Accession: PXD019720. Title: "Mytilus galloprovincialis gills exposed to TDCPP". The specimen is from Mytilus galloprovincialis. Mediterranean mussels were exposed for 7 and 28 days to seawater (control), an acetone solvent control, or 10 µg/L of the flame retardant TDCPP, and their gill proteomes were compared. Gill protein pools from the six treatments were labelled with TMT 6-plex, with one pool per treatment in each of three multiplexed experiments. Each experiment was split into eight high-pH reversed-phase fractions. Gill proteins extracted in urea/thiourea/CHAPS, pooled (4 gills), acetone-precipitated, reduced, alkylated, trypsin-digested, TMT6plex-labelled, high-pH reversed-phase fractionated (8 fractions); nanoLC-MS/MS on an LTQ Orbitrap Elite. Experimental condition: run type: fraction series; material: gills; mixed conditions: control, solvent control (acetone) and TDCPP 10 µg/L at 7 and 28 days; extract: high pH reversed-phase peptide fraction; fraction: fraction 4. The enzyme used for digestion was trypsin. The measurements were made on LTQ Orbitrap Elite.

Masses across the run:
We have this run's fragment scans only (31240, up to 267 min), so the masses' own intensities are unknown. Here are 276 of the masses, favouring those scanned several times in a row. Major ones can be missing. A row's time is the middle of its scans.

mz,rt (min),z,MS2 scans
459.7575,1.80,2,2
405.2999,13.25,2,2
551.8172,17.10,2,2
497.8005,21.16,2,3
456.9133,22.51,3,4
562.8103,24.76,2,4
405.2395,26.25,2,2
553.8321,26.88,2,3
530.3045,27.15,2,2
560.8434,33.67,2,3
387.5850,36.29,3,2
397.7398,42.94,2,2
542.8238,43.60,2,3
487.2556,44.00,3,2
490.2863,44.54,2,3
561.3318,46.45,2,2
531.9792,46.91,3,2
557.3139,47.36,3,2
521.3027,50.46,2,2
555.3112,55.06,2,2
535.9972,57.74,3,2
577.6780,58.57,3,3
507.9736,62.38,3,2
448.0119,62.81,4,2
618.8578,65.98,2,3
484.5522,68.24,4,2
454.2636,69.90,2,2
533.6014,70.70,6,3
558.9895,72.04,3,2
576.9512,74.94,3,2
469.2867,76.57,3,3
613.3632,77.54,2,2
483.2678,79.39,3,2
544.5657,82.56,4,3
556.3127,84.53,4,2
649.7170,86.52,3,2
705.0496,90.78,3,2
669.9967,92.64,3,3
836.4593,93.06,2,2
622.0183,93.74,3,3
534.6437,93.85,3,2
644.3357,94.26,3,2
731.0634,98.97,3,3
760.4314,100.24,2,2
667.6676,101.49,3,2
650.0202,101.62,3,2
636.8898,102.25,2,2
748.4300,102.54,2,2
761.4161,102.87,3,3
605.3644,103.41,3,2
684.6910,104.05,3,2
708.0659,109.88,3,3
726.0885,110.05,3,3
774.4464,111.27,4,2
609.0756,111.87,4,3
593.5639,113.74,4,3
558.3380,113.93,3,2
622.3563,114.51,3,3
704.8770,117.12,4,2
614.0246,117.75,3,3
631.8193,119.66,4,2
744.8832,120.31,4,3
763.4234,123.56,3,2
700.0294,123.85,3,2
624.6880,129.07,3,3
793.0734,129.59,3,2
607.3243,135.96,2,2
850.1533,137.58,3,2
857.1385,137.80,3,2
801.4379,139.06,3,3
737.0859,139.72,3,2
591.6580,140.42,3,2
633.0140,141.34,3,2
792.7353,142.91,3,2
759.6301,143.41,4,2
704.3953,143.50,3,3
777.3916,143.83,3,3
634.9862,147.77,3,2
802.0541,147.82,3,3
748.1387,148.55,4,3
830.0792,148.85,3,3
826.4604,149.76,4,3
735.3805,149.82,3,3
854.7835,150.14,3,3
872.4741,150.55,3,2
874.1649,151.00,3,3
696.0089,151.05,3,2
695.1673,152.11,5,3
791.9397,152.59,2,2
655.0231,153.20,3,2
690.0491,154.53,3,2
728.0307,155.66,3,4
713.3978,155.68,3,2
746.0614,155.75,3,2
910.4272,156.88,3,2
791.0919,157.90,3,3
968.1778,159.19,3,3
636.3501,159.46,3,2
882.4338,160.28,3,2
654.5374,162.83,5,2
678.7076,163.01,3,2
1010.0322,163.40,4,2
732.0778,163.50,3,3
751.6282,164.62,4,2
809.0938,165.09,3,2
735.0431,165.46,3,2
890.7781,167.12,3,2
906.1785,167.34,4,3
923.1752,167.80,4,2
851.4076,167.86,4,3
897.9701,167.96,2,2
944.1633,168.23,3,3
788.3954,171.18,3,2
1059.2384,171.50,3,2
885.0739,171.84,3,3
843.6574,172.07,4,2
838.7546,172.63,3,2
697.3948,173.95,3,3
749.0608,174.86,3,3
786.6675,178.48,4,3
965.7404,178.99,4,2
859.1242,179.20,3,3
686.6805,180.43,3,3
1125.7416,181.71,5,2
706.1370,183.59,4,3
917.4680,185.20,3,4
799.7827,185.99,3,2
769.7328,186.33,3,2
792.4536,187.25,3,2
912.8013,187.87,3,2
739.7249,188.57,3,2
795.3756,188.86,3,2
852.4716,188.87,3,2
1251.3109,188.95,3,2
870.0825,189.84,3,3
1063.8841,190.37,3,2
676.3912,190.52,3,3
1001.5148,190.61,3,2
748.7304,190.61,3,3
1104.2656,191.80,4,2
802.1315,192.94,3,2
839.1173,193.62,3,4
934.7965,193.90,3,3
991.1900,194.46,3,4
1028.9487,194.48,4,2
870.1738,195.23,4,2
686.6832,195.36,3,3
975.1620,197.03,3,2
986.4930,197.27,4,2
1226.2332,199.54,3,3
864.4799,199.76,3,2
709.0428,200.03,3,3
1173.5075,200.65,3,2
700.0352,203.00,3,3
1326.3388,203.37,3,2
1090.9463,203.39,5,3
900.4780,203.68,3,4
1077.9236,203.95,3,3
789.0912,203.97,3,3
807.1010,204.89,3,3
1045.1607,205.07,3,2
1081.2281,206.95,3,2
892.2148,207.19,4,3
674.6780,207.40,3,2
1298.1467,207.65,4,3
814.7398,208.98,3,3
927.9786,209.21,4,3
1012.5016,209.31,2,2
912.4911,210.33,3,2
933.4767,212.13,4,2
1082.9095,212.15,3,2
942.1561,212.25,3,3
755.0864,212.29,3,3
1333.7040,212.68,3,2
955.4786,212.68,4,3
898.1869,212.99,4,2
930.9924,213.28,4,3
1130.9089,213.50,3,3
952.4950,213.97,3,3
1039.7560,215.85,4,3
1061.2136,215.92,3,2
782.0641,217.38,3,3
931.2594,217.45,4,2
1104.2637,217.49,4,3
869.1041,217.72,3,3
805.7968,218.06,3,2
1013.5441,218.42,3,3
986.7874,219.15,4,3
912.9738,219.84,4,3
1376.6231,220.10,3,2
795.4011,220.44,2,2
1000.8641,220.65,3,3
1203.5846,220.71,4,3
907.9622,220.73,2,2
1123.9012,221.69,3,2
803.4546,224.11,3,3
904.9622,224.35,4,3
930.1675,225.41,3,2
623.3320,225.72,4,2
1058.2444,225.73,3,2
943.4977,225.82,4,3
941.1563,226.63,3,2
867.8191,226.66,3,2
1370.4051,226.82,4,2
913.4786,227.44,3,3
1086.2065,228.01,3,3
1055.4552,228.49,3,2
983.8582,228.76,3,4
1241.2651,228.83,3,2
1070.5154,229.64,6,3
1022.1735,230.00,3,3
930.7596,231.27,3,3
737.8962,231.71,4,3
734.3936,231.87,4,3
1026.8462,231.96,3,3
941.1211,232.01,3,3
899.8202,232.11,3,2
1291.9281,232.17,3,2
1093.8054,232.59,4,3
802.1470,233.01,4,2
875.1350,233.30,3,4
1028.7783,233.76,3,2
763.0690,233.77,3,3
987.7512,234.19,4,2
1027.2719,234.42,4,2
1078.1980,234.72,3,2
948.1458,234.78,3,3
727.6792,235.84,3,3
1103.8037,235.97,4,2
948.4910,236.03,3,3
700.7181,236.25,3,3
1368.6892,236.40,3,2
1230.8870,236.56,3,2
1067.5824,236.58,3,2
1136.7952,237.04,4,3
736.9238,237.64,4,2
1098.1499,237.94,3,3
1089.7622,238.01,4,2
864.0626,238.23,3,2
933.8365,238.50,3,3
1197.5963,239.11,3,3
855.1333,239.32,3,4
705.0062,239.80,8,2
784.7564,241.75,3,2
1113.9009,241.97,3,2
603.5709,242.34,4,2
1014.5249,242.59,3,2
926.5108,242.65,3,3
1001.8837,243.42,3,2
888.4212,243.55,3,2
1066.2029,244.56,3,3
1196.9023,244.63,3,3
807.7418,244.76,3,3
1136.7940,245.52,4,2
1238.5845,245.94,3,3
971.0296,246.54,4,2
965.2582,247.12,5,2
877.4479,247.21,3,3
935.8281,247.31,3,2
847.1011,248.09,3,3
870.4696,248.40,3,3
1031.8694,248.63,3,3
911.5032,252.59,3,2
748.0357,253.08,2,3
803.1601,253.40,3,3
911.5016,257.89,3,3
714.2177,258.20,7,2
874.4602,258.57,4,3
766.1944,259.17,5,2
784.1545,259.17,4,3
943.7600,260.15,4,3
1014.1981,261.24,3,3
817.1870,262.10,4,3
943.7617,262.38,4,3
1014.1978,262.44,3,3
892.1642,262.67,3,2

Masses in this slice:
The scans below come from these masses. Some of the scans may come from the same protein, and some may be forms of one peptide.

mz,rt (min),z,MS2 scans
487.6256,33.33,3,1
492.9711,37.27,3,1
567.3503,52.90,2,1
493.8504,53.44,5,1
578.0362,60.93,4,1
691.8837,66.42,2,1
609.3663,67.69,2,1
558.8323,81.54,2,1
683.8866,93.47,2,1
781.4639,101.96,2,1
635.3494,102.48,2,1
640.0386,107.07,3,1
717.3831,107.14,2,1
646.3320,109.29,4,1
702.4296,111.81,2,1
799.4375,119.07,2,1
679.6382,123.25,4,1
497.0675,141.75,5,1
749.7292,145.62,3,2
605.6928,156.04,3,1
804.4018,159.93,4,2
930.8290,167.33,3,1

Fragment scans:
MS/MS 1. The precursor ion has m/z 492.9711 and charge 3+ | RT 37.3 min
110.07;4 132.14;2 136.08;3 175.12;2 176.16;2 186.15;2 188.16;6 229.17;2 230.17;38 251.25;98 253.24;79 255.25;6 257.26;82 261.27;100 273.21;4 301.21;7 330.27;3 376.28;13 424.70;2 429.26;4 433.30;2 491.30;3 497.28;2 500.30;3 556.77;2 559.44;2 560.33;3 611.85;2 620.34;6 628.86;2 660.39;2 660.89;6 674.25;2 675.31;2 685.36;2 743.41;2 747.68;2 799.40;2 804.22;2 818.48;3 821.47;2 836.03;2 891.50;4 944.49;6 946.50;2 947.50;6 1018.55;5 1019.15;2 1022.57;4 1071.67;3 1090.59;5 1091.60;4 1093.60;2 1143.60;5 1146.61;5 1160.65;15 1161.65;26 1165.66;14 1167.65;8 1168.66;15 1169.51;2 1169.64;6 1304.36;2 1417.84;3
Assignment: [+229.1629]-AQAK[+229.1629]EDK[+229.1629], likely
Fragment matches: 230.17 -> cleaved tag, 273.21 -> a1, 301.21 -> b1, 376.28 -> y1, 429.26 -> b2, 491.30 -> y2, 500.30 -> b3, 620.34 -> y3

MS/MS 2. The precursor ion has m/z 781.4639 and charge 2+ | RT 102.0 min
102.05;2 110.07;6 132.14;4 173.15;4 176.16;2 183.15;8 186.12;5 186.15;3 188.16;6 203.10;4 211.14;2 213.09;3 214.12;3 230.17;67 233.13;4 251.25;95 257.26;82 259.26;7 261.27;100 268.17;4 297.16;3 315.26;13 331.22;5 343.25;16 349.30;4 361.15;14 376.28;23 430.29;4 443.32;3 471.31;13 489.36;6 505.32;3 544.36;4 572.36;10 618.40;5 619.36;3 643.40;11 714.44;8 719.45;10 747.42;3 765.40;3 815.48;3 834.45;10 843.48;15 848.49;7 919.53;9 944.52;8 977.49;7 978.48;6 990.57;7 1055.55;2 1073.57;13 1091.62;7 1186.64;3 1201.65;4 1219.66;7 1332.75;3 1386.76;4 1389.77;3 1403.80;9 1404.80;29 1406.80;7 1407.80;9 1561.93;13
Assignment: [+229.1629]-LQTAAETEIK[+229.1629], near certain
Fragment matches: 102.05 -> immonium E, 230.17 -> cleaved tag, 315.26 -> a1, 343.25 -> b1, 376.28 -> y1, 443.32 -> a2, 471.31 -> b2, 489.36 -> y2, 544.36 -> a3, 572.36 -> b3, 618.40 -> y3, 643.40 -> b4, 714.44 -> b5, 719.45 -> y4, 815.48 -> a6, 843.48 -> b6, 848.49 -> y5, 919.53 -> y6, 944.52 -> b7, 990.57 -> y7, 1055.55 -> b8-H2O, 1073.57 -> b8, 1091.62 -> y8, 1561.93 -> p

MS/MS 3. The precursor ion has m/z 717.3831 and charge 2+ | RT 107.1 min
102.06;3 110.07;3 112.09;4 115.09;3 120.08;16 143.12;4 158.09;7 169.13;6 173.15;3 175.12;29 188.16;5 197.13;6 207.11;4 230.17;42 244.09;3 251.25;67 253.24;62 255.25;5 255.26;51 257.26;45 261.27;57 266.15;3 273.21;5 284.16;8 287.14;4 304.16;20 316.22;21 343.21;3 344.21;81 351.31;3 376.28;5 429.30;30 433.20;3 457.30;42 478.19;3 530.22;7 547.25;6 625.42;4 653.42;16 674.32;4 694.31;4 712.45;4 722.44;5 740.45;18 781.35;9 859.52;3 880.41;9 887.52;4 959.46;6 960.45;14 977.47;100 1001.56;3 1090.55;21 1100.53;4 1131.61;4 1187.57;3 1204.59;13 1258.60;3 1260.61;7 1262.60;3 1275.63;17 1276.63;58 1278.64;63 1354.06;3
Assignment: [+229.1629]-NIPVSFNEER, near certain
Fragment matches: 102.06 -> immonium E, 112.09 -> immonium R-NH3, 120.08 -> immonium F, 158.09 -> y1-NH3, 169.13 -> internal PV-CO, 175.12 -> y1, 197.13 -> internal PV, 230.17 -> cleaved tag, 244.09 -> internal NE, 266.15 -> internal PVS-H2O, 284.16 -> internal PVS, 287.14 -> y2-NH3, 304.16 -> y2, 316.22 -> a1, 344.21 -> b1, 429.30 -> a2, 433.20 -> y3, 457.30 -> b2, 478.19 -> internal SFNE, 530.22 -> y4-NH3, 547.25 -> y4, 625.42 -> a4, 653.42 -> b4, 674.32 -> internal PVSFNE, 694.31 -> y5, 712.45 -> a5, 722.44 -> b5-H2O, 740.45 -> b5, 781.35 -> y6, 859.52 -> a6, 880.41 -> y7, 887.52 -> b6, 959.46 -> y8-H2O, 960.45 -> y8-NH3, 977.47 -> y8, 1001.56 -> b7, 1090.55 -> y9

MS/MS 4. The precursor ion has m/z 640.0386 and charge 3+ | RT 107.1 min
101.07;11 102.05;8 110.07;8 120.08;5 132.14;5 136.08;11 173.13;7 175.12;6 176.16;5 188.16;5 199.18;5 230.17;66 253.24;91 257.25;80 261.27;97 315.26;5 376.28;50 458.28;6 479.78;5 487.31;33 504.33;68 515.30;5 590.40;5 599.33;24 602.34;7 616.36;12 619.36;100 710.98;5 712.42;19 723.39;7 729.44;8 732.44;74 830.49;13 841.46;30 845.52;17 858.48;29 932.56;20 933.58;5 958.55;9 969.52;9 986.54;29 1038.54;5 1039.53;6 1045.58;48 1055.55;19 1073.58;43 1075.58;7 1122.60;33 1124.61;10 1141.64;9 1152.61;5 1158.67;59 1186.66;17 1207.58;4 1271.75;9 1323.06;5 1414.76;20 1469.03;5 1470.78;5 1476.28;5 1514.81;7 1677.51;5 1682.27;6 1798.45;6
Assignment: [+229.1629]-RTELEQSLLDQK[+229.1629], near certain
Fragment matches: 101.07 -> immonium Q, 102.05 -> immonium E, 230.17 -> cleaved tag, 376.28 -> y1, 487.31 -> y2-NH3, 504.33 -> y2, 599.33 -> b3-NH3, 602.34 -> y3-NH3, 616.36 -> b3, 619.36 -> y3, 712.42 -> b4-NH3, 729.44 -> b4, 732.44 -> y4, 830.49 -> a5, 841.46 -> b5-NH3, 845.52 -> y5, 858.48 -> b5, 932.56 -> y6, 958.55 -> a6, 969.52 -> b6-NH3, 986.54 -> b6, 1045.58 -> a7, 1055.55 -> b7-H2O, 1073.58 -> b7, 1158.67 -> a8, 1186.66 -> b8, 1414.76 -> b10, 1514.81 -> y11-H2O

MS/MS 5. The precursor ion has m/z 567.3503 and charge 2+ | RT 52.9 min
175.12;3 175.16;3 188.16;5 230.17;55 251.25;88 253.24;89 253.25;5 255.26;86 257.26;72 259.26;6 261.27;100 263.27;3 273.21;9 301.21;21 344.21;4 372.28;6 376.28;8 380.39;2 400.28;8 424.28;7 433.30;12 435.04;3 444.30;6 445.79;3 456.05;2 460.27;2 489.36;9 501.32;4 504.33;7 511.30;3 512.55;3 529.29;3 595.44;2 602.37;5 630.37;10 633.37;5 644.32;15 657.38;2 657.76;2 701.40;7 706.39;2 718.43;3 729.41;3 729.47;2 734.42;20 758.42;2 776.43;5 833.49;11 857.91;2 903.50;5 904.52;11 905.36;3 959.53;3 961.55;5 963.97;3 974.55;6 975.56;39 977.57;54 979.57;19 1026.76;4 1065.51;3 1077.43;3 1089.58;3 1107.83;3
Assignment: [+229.1629]-AVTEAGK[+229.1629], very likely
Fragment matches: 230.17 -> cleaved tag, 273.21 -> a1, 301.21 -> b1, 372.28 -> a2, 376.28 -> y1, 400.28 -> b2, 433.30 -> y2, 501.32 -> b3, 504.33 -> y3, 602.37 -> a4, 630.37 -> b4, 633.37 -> y4, 701.40 -> b5, 734.42 -> y5, 758.42 -> b6, 833.49 -> y6

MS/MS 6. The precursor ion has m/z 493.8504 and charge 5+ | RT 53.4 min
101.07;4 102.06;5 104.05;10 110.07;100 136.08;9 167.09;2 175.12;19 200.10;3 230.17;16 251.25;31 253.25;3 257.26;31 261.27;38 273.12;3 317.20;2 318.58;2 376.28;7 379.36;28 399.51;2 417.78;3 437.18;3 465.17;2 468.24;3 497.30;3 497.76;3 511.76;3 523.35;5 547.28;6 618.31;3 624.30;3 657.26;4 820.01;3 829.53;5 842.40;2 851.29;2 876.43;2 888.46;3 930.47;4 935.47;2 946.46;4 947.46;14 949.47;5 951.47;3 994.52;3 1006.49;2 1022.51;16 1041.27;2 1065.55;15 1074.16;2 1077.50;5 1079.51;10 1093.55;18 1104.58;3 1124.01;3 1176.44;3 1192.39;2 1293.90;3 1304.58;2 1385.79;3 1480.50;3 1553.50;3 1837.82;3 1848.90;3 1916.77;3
Assignment: [+229.1629]-RQYEESAHMAQEEK[+229.1629]DR, very likely
Fragment matches: 101.07 -> immonium Q, 102.06 -> immonium E, 104.05 -> immonium M, 110.07 -> immonium H, 136.08 -> immonium Y, 175.12 -> y1, 230.17 -> cleaved tag, 273.12 -> y2-NH3, 468.24 -> b5 2+, 497.30 -> b2-NH3, 511.76 -> b6 2+, 547.28 -> b7 2+, 618.31 -> y8 2+, 888.46 -> y5-NH3, 935.47 -> b5, 1022.51 -> b6, 1065.55 -> a7, 1093.55 -> b7, 1104.58 -> y7

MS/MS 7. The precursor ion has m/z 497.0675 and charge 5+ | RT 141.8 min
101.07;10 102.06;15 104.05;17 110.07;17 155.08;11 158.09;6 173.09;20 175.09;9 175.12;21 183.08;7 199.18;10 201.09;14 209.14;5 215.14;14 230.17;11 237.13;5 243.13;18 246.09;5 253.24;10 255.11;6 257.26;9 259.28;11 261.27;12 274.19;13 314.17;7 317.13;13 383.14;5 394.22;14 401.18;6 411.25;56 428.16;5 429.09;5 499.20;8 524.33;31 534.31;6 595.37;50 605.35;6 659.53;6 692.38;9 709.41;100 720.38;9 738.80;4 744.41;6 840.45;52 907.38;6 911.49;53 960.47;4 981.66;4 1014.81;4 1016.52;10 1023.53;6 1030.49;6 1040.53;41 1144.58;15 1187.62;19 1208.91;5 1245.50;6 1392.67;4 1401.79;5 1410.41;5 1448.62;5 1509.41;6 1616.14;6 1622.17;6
Assignment: DREEK[+229.1629]EQALIEAMNAIHVR, near certain
Fragment matches: 101.07 -> immonium Q, 102.06 -> immonium E, 104.05 -> immonium M, 110.07 -> immonium H, 158.09 -> y1-NH3, 173.09 -> internal EA-CO, 175.12 -> y1, 183.08 -> internal EA-H2O, 201.09 -> internal EA, 209.14 -> internal HV-CO, 215.14 -> internal IE-CO, 230.17 -> cleaved tag, 237.13 -> internal HV, 243.13 -> internal IE, 246.09 -> internal MN, 255.11 -> b2-NH3, 274.19 -> y2, 314.17 -> internal IEA, 317.13 -> internal AMN, 394.22 -> y3-NH3, 401.18 -> b3, 411.25 -> y3, 524.33 -> y4, 595.37 -> y5, 692.38 -> y6-NH3, 709.41 -> y6, 744.41 -> internal EK[+229.1629]EQ, 840.45 -> y7, 911.49 -> y8, 1016.52 -> b6, 1040.53 -> y9, 1144.58 -> b7

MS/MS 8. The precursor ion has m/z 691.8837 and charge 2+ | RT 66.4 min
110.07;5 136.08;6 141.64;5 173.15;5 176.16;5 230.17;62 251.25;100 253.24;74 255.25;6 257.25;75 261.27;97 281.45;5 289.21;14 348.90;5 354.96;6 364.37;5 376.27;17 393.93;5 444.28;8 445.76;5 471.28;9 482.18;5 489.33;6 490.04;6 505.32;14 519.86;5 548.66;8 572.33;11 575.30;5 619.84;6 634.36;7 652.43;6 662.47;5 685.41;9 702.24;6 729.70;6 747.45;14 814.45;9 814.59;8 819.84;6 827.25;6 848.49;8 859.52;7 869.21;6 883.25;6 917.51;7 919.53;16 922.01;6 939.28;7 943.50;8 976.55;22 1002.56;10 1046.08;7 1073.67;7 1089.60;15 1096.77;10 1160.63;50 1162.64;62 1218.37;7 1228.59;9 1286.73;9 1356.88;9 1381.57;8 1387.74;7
Assignment: [+229.1629]-SM[+15.9949]ATLEEK[+229.1629], very likely
Fragment matches: 230.17 -> cleaved tag, 289.21 -> a1, 376.27 -> y1, 471.28 -> b3-CH4SO, 505.32 -> y2, 634.36 -> y3, 685.41 -> b5-CH4SO, 747.45 -> y4, 814.45 -> b6-CH4SO, 848.49 -> y5, 919.53 -> y6, 943.50 -> b7-CH4SO, 1002.56 -> y7-CH4SO

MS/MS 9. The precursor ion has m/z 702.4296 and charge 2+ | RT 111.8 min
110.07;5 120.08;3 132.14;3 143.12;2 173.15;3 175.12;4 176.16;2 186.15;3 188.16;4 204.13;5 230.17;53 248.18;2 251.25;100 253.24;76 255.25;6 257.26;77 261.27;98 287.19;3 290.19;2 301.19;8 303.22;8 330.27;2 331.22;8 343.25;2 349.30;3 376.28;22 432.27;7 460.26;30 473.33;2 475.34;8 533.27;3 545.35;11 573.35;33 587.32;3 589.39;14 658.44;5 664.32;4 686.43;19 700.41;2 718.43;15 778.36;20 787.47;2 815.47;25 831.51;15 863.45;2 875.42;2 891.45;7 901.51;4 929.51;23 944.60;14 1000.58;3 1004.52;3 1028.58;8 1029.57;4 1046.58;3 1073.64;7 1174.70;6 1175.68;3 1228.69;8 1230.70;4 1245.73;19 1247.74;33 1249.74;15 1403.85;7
Assignment: [+229.1629]-TELIENVK[+229.1629], near certain
Fragment matches: 230.17 -> cleaved tag, 303.22 -> a1, 331.22 -> b1, 376.28 -> y1, 432.27 -> a2, 460.26 -> b2, 475.34 -> y2, 545.35 -> a3, 573.35 -> b3, 589.39 -> y3, 658.44 -> a4, 686.43 -> b4, 700.41 -> y4-H2O, 718.43 -> y4, 787.47 -> a5, 815.47 -> b5, 831.51 -> y5, 929.51 -> b6, 944.60 -> y6, 1000.58 -> a7, 1028.58 -> b7, 1073.64 -> y7, 1403.85 -> p

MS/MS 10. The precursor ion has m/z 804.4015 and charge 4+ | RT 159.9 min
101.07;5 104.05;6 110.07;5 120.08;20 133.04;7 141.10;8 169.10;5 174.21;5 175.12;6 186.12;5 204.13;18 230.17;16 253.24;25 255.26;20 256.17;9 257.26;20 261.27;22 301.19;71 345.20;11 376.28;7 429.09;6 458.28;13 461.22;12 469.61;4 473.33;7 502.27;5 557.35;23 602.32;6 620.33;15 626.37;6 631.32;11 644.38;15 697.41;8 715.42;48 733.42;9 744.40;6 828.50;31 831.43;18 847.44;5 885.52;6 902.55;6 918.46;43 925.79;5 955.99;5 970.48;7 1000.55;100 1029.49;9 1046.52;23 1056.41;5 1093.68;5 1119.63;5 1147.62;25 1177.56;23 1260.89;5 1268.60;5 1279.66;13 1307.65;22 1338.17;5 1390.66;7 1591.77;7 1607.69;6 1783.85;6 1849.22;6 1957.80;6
Assignment: [+229.1629]-SMATLEEK[+229.1629]ESEMNVMQSSLEQAQR, near certain
Fragment matches: 101.07 -> immonium Q, 104.05 -> immonium M, 175.12 -> y1, 230.17 -> cleaved tag, 502.27 -> y4, 602.32 -> b4-H2O, 620.33 -> b4, 631.32 -> y5, 733.42 -> b5, 744.40 -> y6, 831.43 -> y7, 847.44 -> b11 2+, 918.46 -> y8, 1029.49 -> y9-NH3, 1046.52 -> y9, 1177.56 -> y10

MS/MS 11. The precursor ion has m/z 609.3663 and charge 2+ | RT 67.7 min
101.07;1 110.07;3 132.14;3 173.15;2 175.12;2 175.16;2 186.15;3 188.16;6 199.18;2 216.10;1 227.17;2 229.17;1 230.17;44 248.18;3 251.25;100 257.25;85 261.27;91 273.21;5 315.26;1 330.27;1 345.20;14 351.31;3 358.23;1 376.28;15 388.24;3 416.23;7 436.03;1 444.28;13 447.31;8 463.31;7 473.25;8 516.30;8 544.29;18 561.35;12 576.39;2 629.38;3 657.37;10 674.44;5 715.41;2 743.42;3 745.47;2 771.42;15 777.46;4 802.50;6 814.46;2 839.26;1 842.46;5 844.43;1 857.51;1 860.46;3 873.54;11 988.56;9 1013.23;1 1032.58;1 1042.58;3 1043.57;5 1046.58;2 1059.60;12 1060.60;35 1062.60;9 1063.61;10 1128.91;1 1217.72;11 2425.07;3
Assignment: [+229.1629]-DAGALNAK[+229.1629], near certain
Fragment matches: 230.17 -> cleaved tag, 345.20 -> b1, 376.28 -> y1, 388.24 -> a2, 416.23 -> b2, 447.31 -> y2, 473.25 -> b3, 516.30 -> a4, 544.29 -> b4, 561.35 -> y3, 629.38 -> a5, 657.37 -> b5, 674.44 -> y4, 743.42 -> a6, 745.47 -> y5, 771.42 -> b6, 802.50 -> y6, 814.46 -> a7, 842.46 -> b7, 873.54 -> y7, 1217.72 -> p

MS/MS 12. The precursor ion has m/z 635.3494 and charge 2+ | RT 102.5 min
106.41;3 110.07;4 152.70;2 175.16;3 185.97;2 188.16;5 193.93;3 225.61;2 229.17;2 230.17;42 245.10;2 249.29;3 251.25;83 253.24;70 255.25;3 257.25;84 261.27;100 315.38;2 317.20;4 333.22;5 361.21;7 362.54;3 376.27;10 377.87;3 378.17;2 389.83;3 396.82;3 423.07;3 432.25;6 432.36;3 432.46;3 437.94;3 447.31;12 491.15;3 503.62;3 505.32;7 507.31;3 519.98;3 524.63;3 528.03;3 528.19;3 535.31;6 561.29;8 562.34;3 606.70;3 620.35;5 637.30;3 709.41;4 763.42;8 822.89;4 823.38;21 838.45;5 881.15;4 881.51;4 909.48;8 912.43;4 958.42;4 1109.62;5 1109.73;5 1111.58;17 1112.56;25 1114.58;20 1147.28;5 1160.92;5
Assignment: [+229.1629]-MAEFDAK[+229.1629], very likely
Fragment matches: 230.17 -> cleaved tag, 333.22 -> a1, 361.21 -> b1, 376.27 -> y1, 432.25 -> b2, 447.31 -> y2, 561.29 -> b3, 562.34 -> y3, 709.41 -> y4, 823.38 -> b5, 838.45 -> y5, 909.48 -> y6

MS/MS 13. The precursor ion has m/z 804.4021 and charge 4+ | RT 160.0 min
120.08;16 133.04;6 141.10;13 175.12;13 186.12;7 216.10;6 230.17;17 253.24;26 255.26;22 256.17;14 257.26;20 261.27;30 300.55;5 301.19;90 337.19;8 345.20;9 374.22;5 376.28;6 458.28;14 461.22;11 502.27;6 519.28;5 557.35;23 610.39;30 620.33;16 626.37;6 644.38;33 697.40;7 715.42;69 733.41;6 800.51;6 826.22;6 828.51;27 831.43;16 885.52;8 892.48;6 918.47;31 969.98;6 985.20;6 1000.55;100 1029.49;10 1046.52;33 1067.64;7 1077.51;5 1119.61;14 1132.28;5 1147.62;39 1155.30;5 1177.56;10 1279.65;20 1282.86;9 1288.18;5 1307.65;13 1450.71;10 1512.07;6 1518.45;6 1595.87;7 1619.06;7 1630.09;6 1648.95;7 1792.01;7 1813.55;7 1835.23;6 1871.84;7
The same precursor as scan 10 and at about the same time. Recurring here: scan 10's b4, b5, y1, y4, y7, y8, y9 and y10.
Assignment: [+229.1629]-SMATLEEK[+229.1629]ESEMNVMQSSLEQAQR, very likely
Fragment matches: 175.12 -> y1, 230.17 -> cleaved tag, 374.22 -> y3, 502.27 -> y4, 519.28 -> b3, 620.33 -> b4, 733.41 -> b5, 831.43 -> y7, 918.47 -> y8, 969.98 -> b13 2+, 1029.49 -> y9-NH3, 1046.52 -> y9, 1177.56 -> y10

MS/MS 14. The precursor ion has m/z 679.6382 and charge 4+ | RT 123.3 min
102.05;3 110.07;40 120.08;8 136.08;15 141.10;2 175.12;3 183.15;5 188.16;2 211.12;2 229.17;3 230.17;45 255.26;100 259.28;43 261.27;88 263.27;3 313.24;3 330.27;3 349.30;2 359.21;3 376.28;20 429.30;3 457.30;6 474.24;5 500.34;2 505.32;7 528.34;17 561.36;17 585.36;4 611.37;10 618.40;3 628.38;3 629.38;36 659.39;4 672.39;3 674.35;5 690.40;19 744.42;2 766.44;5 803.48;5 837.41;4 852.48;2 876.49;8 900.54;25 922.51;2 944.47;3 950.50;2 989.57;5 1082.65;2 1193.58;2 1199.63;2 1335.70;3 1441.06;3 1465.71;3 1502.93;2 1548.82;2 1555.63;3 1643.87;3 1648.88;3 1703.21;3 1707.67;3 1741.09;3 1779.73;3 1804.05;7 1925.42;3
Assignment: [+229.1629]-AGVATHFVQDNK[+229.1629]IEELEK[+229.1629], near certain
Fragment matches: 102.05 -> immonium E, 110.07 -> immonium H, 120.08 -> immonium F, 230.17 -> cleaved tag, 376.28 -> y1, 429.30 -> a3, 457.30 -> b3, 500.34 -> a4, 505.32 -> y2, 528.34 -> b4, 611.37 -> b5-H2O, 618.40 -> y3, 629.38 -> b5, 766.44 -> b6, 852.48 -> y10 2+, 876.49 -> y5, 989.57 -> y6

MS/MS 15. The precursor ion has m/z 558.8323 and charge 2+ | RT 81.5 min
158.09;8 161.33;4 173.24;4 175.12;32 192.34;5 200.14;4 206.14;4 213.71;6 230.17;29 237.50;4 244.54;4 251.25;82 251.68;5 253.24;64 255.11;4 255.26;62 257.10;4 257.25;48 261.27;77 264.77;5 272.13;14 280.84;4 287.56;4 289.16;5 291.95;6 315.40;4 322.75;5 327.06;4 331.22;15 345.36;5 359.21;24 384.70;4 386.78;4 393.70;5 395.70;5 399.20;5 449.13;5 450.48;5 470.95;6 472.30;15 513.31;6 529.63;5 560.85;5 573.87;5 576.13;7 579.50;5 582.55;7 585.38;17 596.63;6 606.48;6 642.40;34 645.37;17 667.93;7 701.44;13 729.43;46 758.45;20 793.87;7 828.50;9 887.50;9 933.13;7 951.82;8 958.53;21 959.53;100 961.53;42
Assignment: [+229.1629]-EILGSVNR, near certain
Fragment matches: 158.09 -> y1-NH3, 175.12 -> y1, 230.17 -> cleaved tag, 272.13 -> y2-NH3, 289.16 -> y2, 331.22 -> a1, 359.21 -> b1, 472.30 -> b2, 585.38 -> b3, 642.40 -> b4, 645.37 -> y6, 701.44 -> a5, 729.43 -> b5, 758.45 -> y7, 828.50 -> b6

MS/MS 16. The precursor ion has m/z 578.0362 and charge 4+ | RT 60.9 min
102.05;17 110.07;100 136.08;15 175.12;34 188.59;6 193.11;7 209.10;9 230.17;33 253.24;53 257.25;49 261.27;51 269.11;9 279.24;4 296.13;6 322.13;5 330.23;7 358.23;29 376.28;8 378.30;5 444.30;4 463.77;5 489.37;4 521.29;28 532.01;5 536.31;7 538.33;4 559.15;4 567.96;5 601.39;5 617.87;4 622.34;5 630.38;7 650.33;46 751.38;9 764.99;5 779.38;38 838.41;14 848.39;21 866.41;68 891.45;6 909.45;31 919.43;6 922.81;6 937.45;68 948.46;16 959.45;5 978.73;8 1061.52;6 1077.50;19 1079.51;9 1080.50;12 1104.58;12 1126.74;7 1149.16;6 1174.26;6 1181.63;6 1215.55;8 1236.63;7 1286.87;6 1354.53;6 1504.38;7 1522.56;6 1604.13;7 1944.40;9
Compared with scan 6, the neutral mass is about 156.10 Da lighter. Shared peaks include that scan's y1 and y7. Shifted by that mass: that scan's b5 to 779.38 (b4 here), b6 to 866.41 (b5 here), b7 to 937.45 (b6 here).
Assignment: [+229.1629]-QYEESAHMAQEEK[+229.1629]DR, near certain
Fragment matches: 102.05 -> immonium E, 110.07 -> immonium H, 136.08 -> immonium Y, 175.12 -> y1, 209.10 -> internal AH, 230.17 -> cleaved tag, 269.11 -> internal HM, 296.13 -> internal SAH, 330.23 -> a1, 358.23 -> b1, 521.29 -> b2, 622.34 -> a3, 630.38 -> y3-NH3, 650.33 -> b3, 751.38 -> a4, 779.38 -> b4, 838.41 -> a5, 848.39 -> b5-H2O, 866.41 -> b5, 909.45 -> a6, 919.43 -> b6-H2O, 937.45 -> b6, 1104.58 -> y7

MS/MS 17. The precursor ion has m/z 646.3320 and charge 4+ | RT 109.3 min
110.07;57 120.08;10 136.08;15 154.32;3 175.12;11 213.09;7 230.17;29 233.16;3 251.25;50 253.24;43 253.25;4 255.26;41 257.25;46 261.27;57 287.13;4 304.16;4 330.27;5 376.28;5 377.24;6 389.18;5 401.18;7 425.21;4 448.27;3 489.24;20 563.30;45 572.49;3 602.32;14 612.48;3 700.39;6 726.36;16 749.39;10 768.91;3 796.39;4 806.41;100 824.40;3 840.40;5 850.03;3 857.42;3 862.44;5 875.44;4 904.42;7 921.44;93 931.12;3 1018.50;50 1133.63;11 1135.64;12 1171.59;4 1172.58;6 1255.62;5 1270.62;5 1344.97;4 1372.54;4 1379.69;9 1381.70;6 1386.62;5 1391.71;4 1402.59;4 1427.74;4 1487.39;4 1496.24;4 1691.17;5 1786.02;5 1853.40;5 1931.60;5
Assignment: [+229.1629]-FADYNK[+229.1629]ETHPN[+0.9840]GFLANER, near certain
Fragment matches: 110.07 -> immonium H, 120.08 -> immonium F, 136.08 -> immonium Y, 175.12 -> y1, 213.09 -> internal PN[+0.9840], 230.17 -> cleaved tag, 287.13 -> y2-NH3, 304.16 -> y2, 377.24 -> b1, 401.18 -> y3-NH3, 448.27 -> b2, 489.24 -> y4, 563.30 -> b3, 602.32 -> y5, 726.36 -> b4, 749.39 -> y6, 806.41 -> y7, 840.40 -> b5, 904.42 -> y8-NH3, 921.44 -> y8, 1018.50 -> y9, 1427.74 -> b8

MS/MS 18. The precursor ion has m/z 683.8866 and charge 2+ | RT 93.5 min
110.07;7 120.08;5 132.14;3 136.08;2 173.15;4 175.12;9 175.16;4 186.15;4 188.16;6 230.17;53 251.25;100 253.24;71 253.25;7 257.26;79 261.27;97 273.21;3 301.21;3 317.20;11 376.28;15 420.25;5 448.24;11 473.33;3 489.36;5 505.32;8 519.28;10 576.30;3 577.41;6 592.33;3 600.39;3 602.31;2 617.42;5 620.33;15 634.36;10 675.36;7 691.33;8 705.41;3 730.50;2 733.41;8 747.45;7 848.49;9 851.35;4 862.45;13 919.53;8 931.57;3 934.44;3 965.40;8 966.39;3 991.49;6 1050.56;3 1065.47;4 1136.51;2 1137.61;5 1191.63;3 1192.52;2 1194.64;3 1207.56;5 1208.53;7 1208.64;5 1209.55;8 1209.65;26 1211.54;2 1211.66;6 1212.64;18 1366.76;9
Relative to scan 8, this peptide measures about 15.99 Da lighter. Shared peaks include that scan's y1, y2, y3, y4, y5 and y6.
Assignment: [+229.1629]-SMATLEEK[+229.1629], near certain
Fragment matches: 230.17 -> cleaved tag, 317.20 -> b1, 376.28 -> y1, 420.25 -> a2, 448.24 -> b2, 505.32 -> y2, 519.28 -> b3, 592.33 -> a4, 602.31 -> b4-H2O, 620.33 -> b4, 634.36 -> y3, 705.41 -> a5, 733.41 -> b5, 747.45 -> y4, 848.49 -> y5, 862.45 -> b6, 919.53 -> y6, 991.49 -> b7, 1050.56 -> y7, 1366.76 -> p
Probably mixed in: [+229.1629]-AMGSDC[+57.0215]NLLR (2+, m/z 683.34): 175.12 -> y1, 576.30 -> b4, 675.36 -> y5, 691.33 -> b5, 851.35 -> b6, 934.44 -> y8, 965.40 -> b7

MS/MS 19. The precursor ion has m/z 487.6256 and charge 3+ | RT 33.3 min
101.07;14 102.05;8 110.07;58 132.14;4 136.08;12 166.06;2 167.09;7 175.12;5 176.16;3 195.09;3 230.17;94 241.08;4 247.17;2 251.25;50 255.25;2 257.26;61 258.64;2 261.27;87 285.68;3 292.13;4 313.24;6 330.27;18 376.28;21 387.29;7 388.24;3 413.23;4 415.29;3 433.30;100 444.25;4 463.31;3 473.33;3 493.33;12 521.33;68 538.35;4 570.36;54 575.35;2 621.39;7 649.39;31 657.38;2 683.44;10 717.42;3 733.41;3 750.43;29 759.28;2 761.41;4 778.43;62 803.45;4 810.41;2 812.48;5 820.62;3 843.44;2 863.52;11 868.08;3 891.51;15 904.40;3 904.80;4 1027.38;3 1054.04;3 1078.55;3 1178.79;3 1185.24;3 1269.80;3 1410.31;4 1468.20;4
Assignment: K[+229.1629]YQELHGK[+229.1629], very likely
Fragment matches: 101.07 -> immonium Q, 102.05 -> immonium E, 110.07 -> immonium H, 136.08 -> immonium Y, 167.09 -> internal HG-CO, 195.09 -> internal HG, 230.17 -> cleaved tag, 285.68 -> y3 2+, 292.13 -> internal YQ, 330.27 -> a1, 376.28 -> y1, 415.29 -> y2-H2O, 433.30 -> y2, 493.33 -> a2, 521.33 -> b2, 570.36 -> y3, 621.39 -> a3, 649.39 -> b3, 683.44 -> y4, 750.43 -> a4, 761.41 -> b4-NH3, 778.43 -> b4, 812.48 -> y5, 863.52 -> a5, 891.51 -> b5

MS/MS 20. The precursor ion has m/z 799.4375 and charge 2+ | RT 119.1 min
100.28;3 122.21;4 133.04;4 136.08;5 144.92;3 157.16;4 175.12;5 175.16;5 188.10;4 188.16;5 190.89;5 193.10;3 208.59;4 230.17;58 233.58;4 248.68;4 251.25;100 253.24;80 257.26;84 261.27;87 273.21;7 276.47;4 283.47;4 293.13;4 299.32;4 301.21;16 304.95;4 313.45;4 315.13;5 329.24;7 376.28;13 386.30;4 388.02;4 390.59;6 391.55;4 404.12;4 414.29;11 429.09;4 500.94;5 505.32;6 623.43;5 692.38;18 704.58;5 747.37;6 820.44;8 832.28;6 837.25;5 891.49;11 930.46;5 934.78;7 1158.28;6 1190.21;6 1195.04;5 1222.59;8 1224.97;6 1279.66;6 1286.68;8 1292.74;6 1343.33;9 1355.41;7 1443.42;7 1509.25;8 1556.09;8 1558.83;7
Assignment: [+229.1629]-ALYDQAMAEK[+229.1629], very likely
Fragment matches: 136.08 -> immonium Y, 230.17 -> cleaved tag, 273.21 -> a1, 301.21 -> b1, 376.28 -> y1, 386.30 -> a2, 414.29 -> b2, 505.32 -> y2, 692.38 -> b4, 820.44 -> b5, 891.49 -> b6, 1222.59 -> b9, 1279.66 -> y9-H2O

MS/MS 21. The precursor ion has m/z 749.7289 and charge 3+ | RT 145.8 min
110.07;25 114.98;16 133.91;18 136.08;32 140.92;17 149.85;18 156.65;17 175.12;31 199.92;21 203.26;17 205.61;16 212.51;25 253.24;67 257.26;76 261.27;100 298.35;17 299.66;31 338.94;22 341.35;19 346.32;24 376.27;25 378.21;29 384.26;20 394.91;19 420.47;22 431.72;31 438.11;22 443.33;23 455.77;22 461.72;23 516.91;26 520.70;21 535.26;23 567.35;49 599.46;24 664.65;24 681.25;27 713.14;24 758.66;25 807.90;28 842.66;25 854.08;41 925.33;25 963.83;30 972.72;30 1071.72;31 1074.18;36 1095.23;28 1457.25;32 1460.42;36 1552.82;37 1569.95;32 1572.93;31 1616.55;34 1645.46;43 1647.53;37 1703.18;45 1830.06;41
Assignment: unassigned

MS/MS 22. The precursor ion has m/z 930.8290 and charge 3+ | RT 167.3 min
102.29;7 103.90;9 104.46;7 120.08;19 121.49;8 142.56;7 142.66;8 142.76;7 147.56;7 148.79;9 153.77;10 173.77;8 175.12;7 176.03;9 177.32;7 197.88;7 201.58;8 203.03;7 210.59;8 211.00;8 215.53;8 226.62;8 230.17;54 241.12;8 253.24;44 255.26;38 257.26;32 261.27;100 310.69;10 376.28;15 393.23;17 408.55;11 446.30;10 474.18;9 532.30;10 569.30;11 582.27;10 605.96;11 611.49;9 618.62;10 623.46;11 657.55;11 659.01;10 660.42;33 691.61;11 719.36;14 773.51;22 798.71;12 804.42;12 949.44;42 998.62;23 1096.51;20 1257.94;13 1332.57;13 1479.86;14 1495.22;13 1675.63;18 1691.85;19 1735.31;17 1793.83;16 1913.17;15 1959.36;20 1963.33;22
Assignment: [+229.1629]-YPNDTEFPVDTGINPQLANVK[+229.1629], very likely
Fragment matches: 120.08 -> immonium F, 230.17 -> cleaved tag, 376.28 -> y1, 393.23 -> b1, 660.42 -> y4, 719.36 -> b4, 773.51 -> y5, 949.44 -> b6, 998.62 -> y7, 1096.51 -> b7

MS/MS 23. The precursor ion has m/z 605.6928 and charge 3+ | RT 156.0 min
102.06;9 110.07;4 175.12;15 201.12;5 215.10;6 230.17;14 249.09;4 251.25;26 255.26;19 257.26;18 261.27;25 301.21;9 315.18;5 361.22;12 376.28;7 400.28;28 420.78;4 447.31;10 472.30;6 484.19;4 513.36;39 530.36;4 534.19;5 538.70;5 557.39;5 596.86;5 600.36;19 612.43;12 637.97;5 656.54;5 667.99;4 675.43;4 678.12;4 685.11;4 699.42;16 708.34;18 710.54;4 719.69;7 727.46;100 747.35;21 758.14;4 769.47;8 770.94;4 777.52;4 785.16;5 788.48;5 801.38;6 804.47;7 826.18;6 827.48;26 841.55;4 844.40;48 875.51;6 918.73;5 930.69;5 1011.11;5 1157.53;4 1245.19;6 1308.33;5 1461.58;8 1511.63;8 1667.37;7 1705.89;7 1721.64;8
Assignment: [+229.1629]-LEQVQLAEDLAK[+229.1629], very likely
Fragment matches: 102.06 -> immonium E, 230.17 -> cleaved tag, 376.28 -> y1, 447.31 -> y2, 472.30 -> b2, 600.36 -> b3, 675.43 -> y4, 699.42 -> b4, 804.47 -> y5, 827.48 -> b5, 875.51 -> y6

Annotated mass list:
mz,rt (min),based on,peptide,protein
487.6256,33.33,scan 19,K[+229.1629]YQELHGK[+229.1629],Elongation factor 1-gamma (A0A8B6FH66)
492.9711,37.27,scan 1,[+229.1629]-AQAK[+229.1629]EDK[+229.1629] (uncertain),"Radixin (A0A8B6D723), if the peptide is right"
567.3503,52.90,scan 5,[+229.1629]-AVTEAGK[+229.1629],"3-hydroxyisobutyryl-CoA hydrolase, mitochondrial (A0A8B6DLS0)"
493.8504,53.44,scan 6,[+229.1629]-RQYEESAHMAQEEK[+229.1629]DR,Radixin (A0A8B6D723)
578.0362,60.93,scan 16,[+229.1629]-QYEESAHMAQEEK[+229.1629]DR,Radixin (A0A8B6D723)
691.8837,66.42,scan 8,[+229.1629]-SM[+15.9949]ATLEEK[+229.1629],Radixin (A0A8B6D723)
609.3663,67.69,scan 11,[+229.1629]-DAGALNAK[+229.1629],"Dynein heavy chain, axonemal (A0A8B6FN07)"
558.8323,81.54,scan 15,[+229.1629]-EILGSVNR,CCDC81 HU domain-containing protein (A0A8B6F1W6)
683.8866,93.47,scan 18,[+229.1629]-SMATLEEK[+229.1629],Radixin (A0A8B6D723)
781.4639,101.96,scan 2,[+229.1629]-LQTAAETEIK[+229.1629],"Dynein heavy chain, axonemal (A0A8B6FN07)"
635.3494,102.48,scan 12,[+229.1629]-MAEFDAK[+229.1629],Elongation factor 1-gamma (A0A8B6FH66)
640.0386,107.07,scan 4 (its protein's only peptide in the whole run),[+229.1629]-RTELEQSLLDQK[+229.1629],PH domain-containing protein (A0A8B6EVN7) (rests on one peptide)
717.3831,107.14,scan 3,[+229.1629]-NIPVSFNEER,CCDC81 HU domain-containing protein (A0A8B6F1W6)
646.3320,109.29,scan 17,[+229.1629]-FADYNK[+229.1629]ETHPN[+0.9840]GFLANER,Radixin (A0A8B6D723)
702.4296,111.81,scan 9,[+229.1629]-TELIENVK[+229.1629],"Dynein heavy chain, axonemal (A0A8B6FN07)"
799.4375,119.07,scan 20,[+229.1629]-ALYDQAMAEK[+229.1629],"Dynein heavy chain, axonemal (A0A8B6FN07)"
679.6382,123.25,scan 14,[+229.1629]-AGVATHFVQDNK[+229.1629]IEELEK[+229.1629],"3-hydroxyisobutyryl-CoA hydrolase, mitochondrial (A0A8B6DLS0)"
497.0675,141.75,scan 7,DREEK[+229.1629]EQALIEAMNAIHVR,Radixin (A0A8B6D723)
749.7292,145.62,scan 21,not assigned,-
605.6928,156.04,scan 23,[+229.1629]-LEQVQLAEDLAK[+229.1629],CCDC81 HU domain-containing protein (A0A8B6F1W6)
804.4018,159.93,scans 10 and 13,[+229.1629]-SMATLEEK[+229.1629]ESEMNVMQSSLEQAQR,Radixin (A0A8B6D723)
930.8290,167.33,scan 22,[+229.1629]-YPNDTEFPVDTGINPQLANVK[+229.1629],Sperm-associated antigen 16 protein (A0A8B6CBF6)

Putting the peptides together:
- Scans 2, 9, 11 and 20: 4 peptides of Dynein heavy chain, axonemal (MGAL_10B002493, A0A8B6FN07). These scans cover residues 689-696, 1811-1818, 2804-2813 and 3140-3149 of its 3966 residues.
- Scans 3, 15 and 23: 3 peptides of CCDC81 HU domain-containing protein (MGAL_10B040399, A0A8B6F1W6). These scans cover residues 18-25, 343-352 and 464-475 of its 659 residues.
- Scans 5 and 14: 2 peptides of 3-hydroxyisobutyryl-CoA hydrolase, mitochondrial (MGAL_10B003007, A0A8B6DLS0). These scans cover residues 105-111 and 213-230 of its 390 residues.
- Scans 6, 7, 8, 10, 13, 16, 17 and 18: 6 peptides of Radixin (MGAL_10B004859, A0A8B6D723). These scans cover residues 147-164, 407-422 and 437-479 of its 618 residues. Scan 1 may belong here too.
- Scans 12 and 19: 2 peptides of Elongation factor 1-gamma (MGAL_10B038562, A0A8B6FH66). These scans cover residues 209-223 of its 422 residues.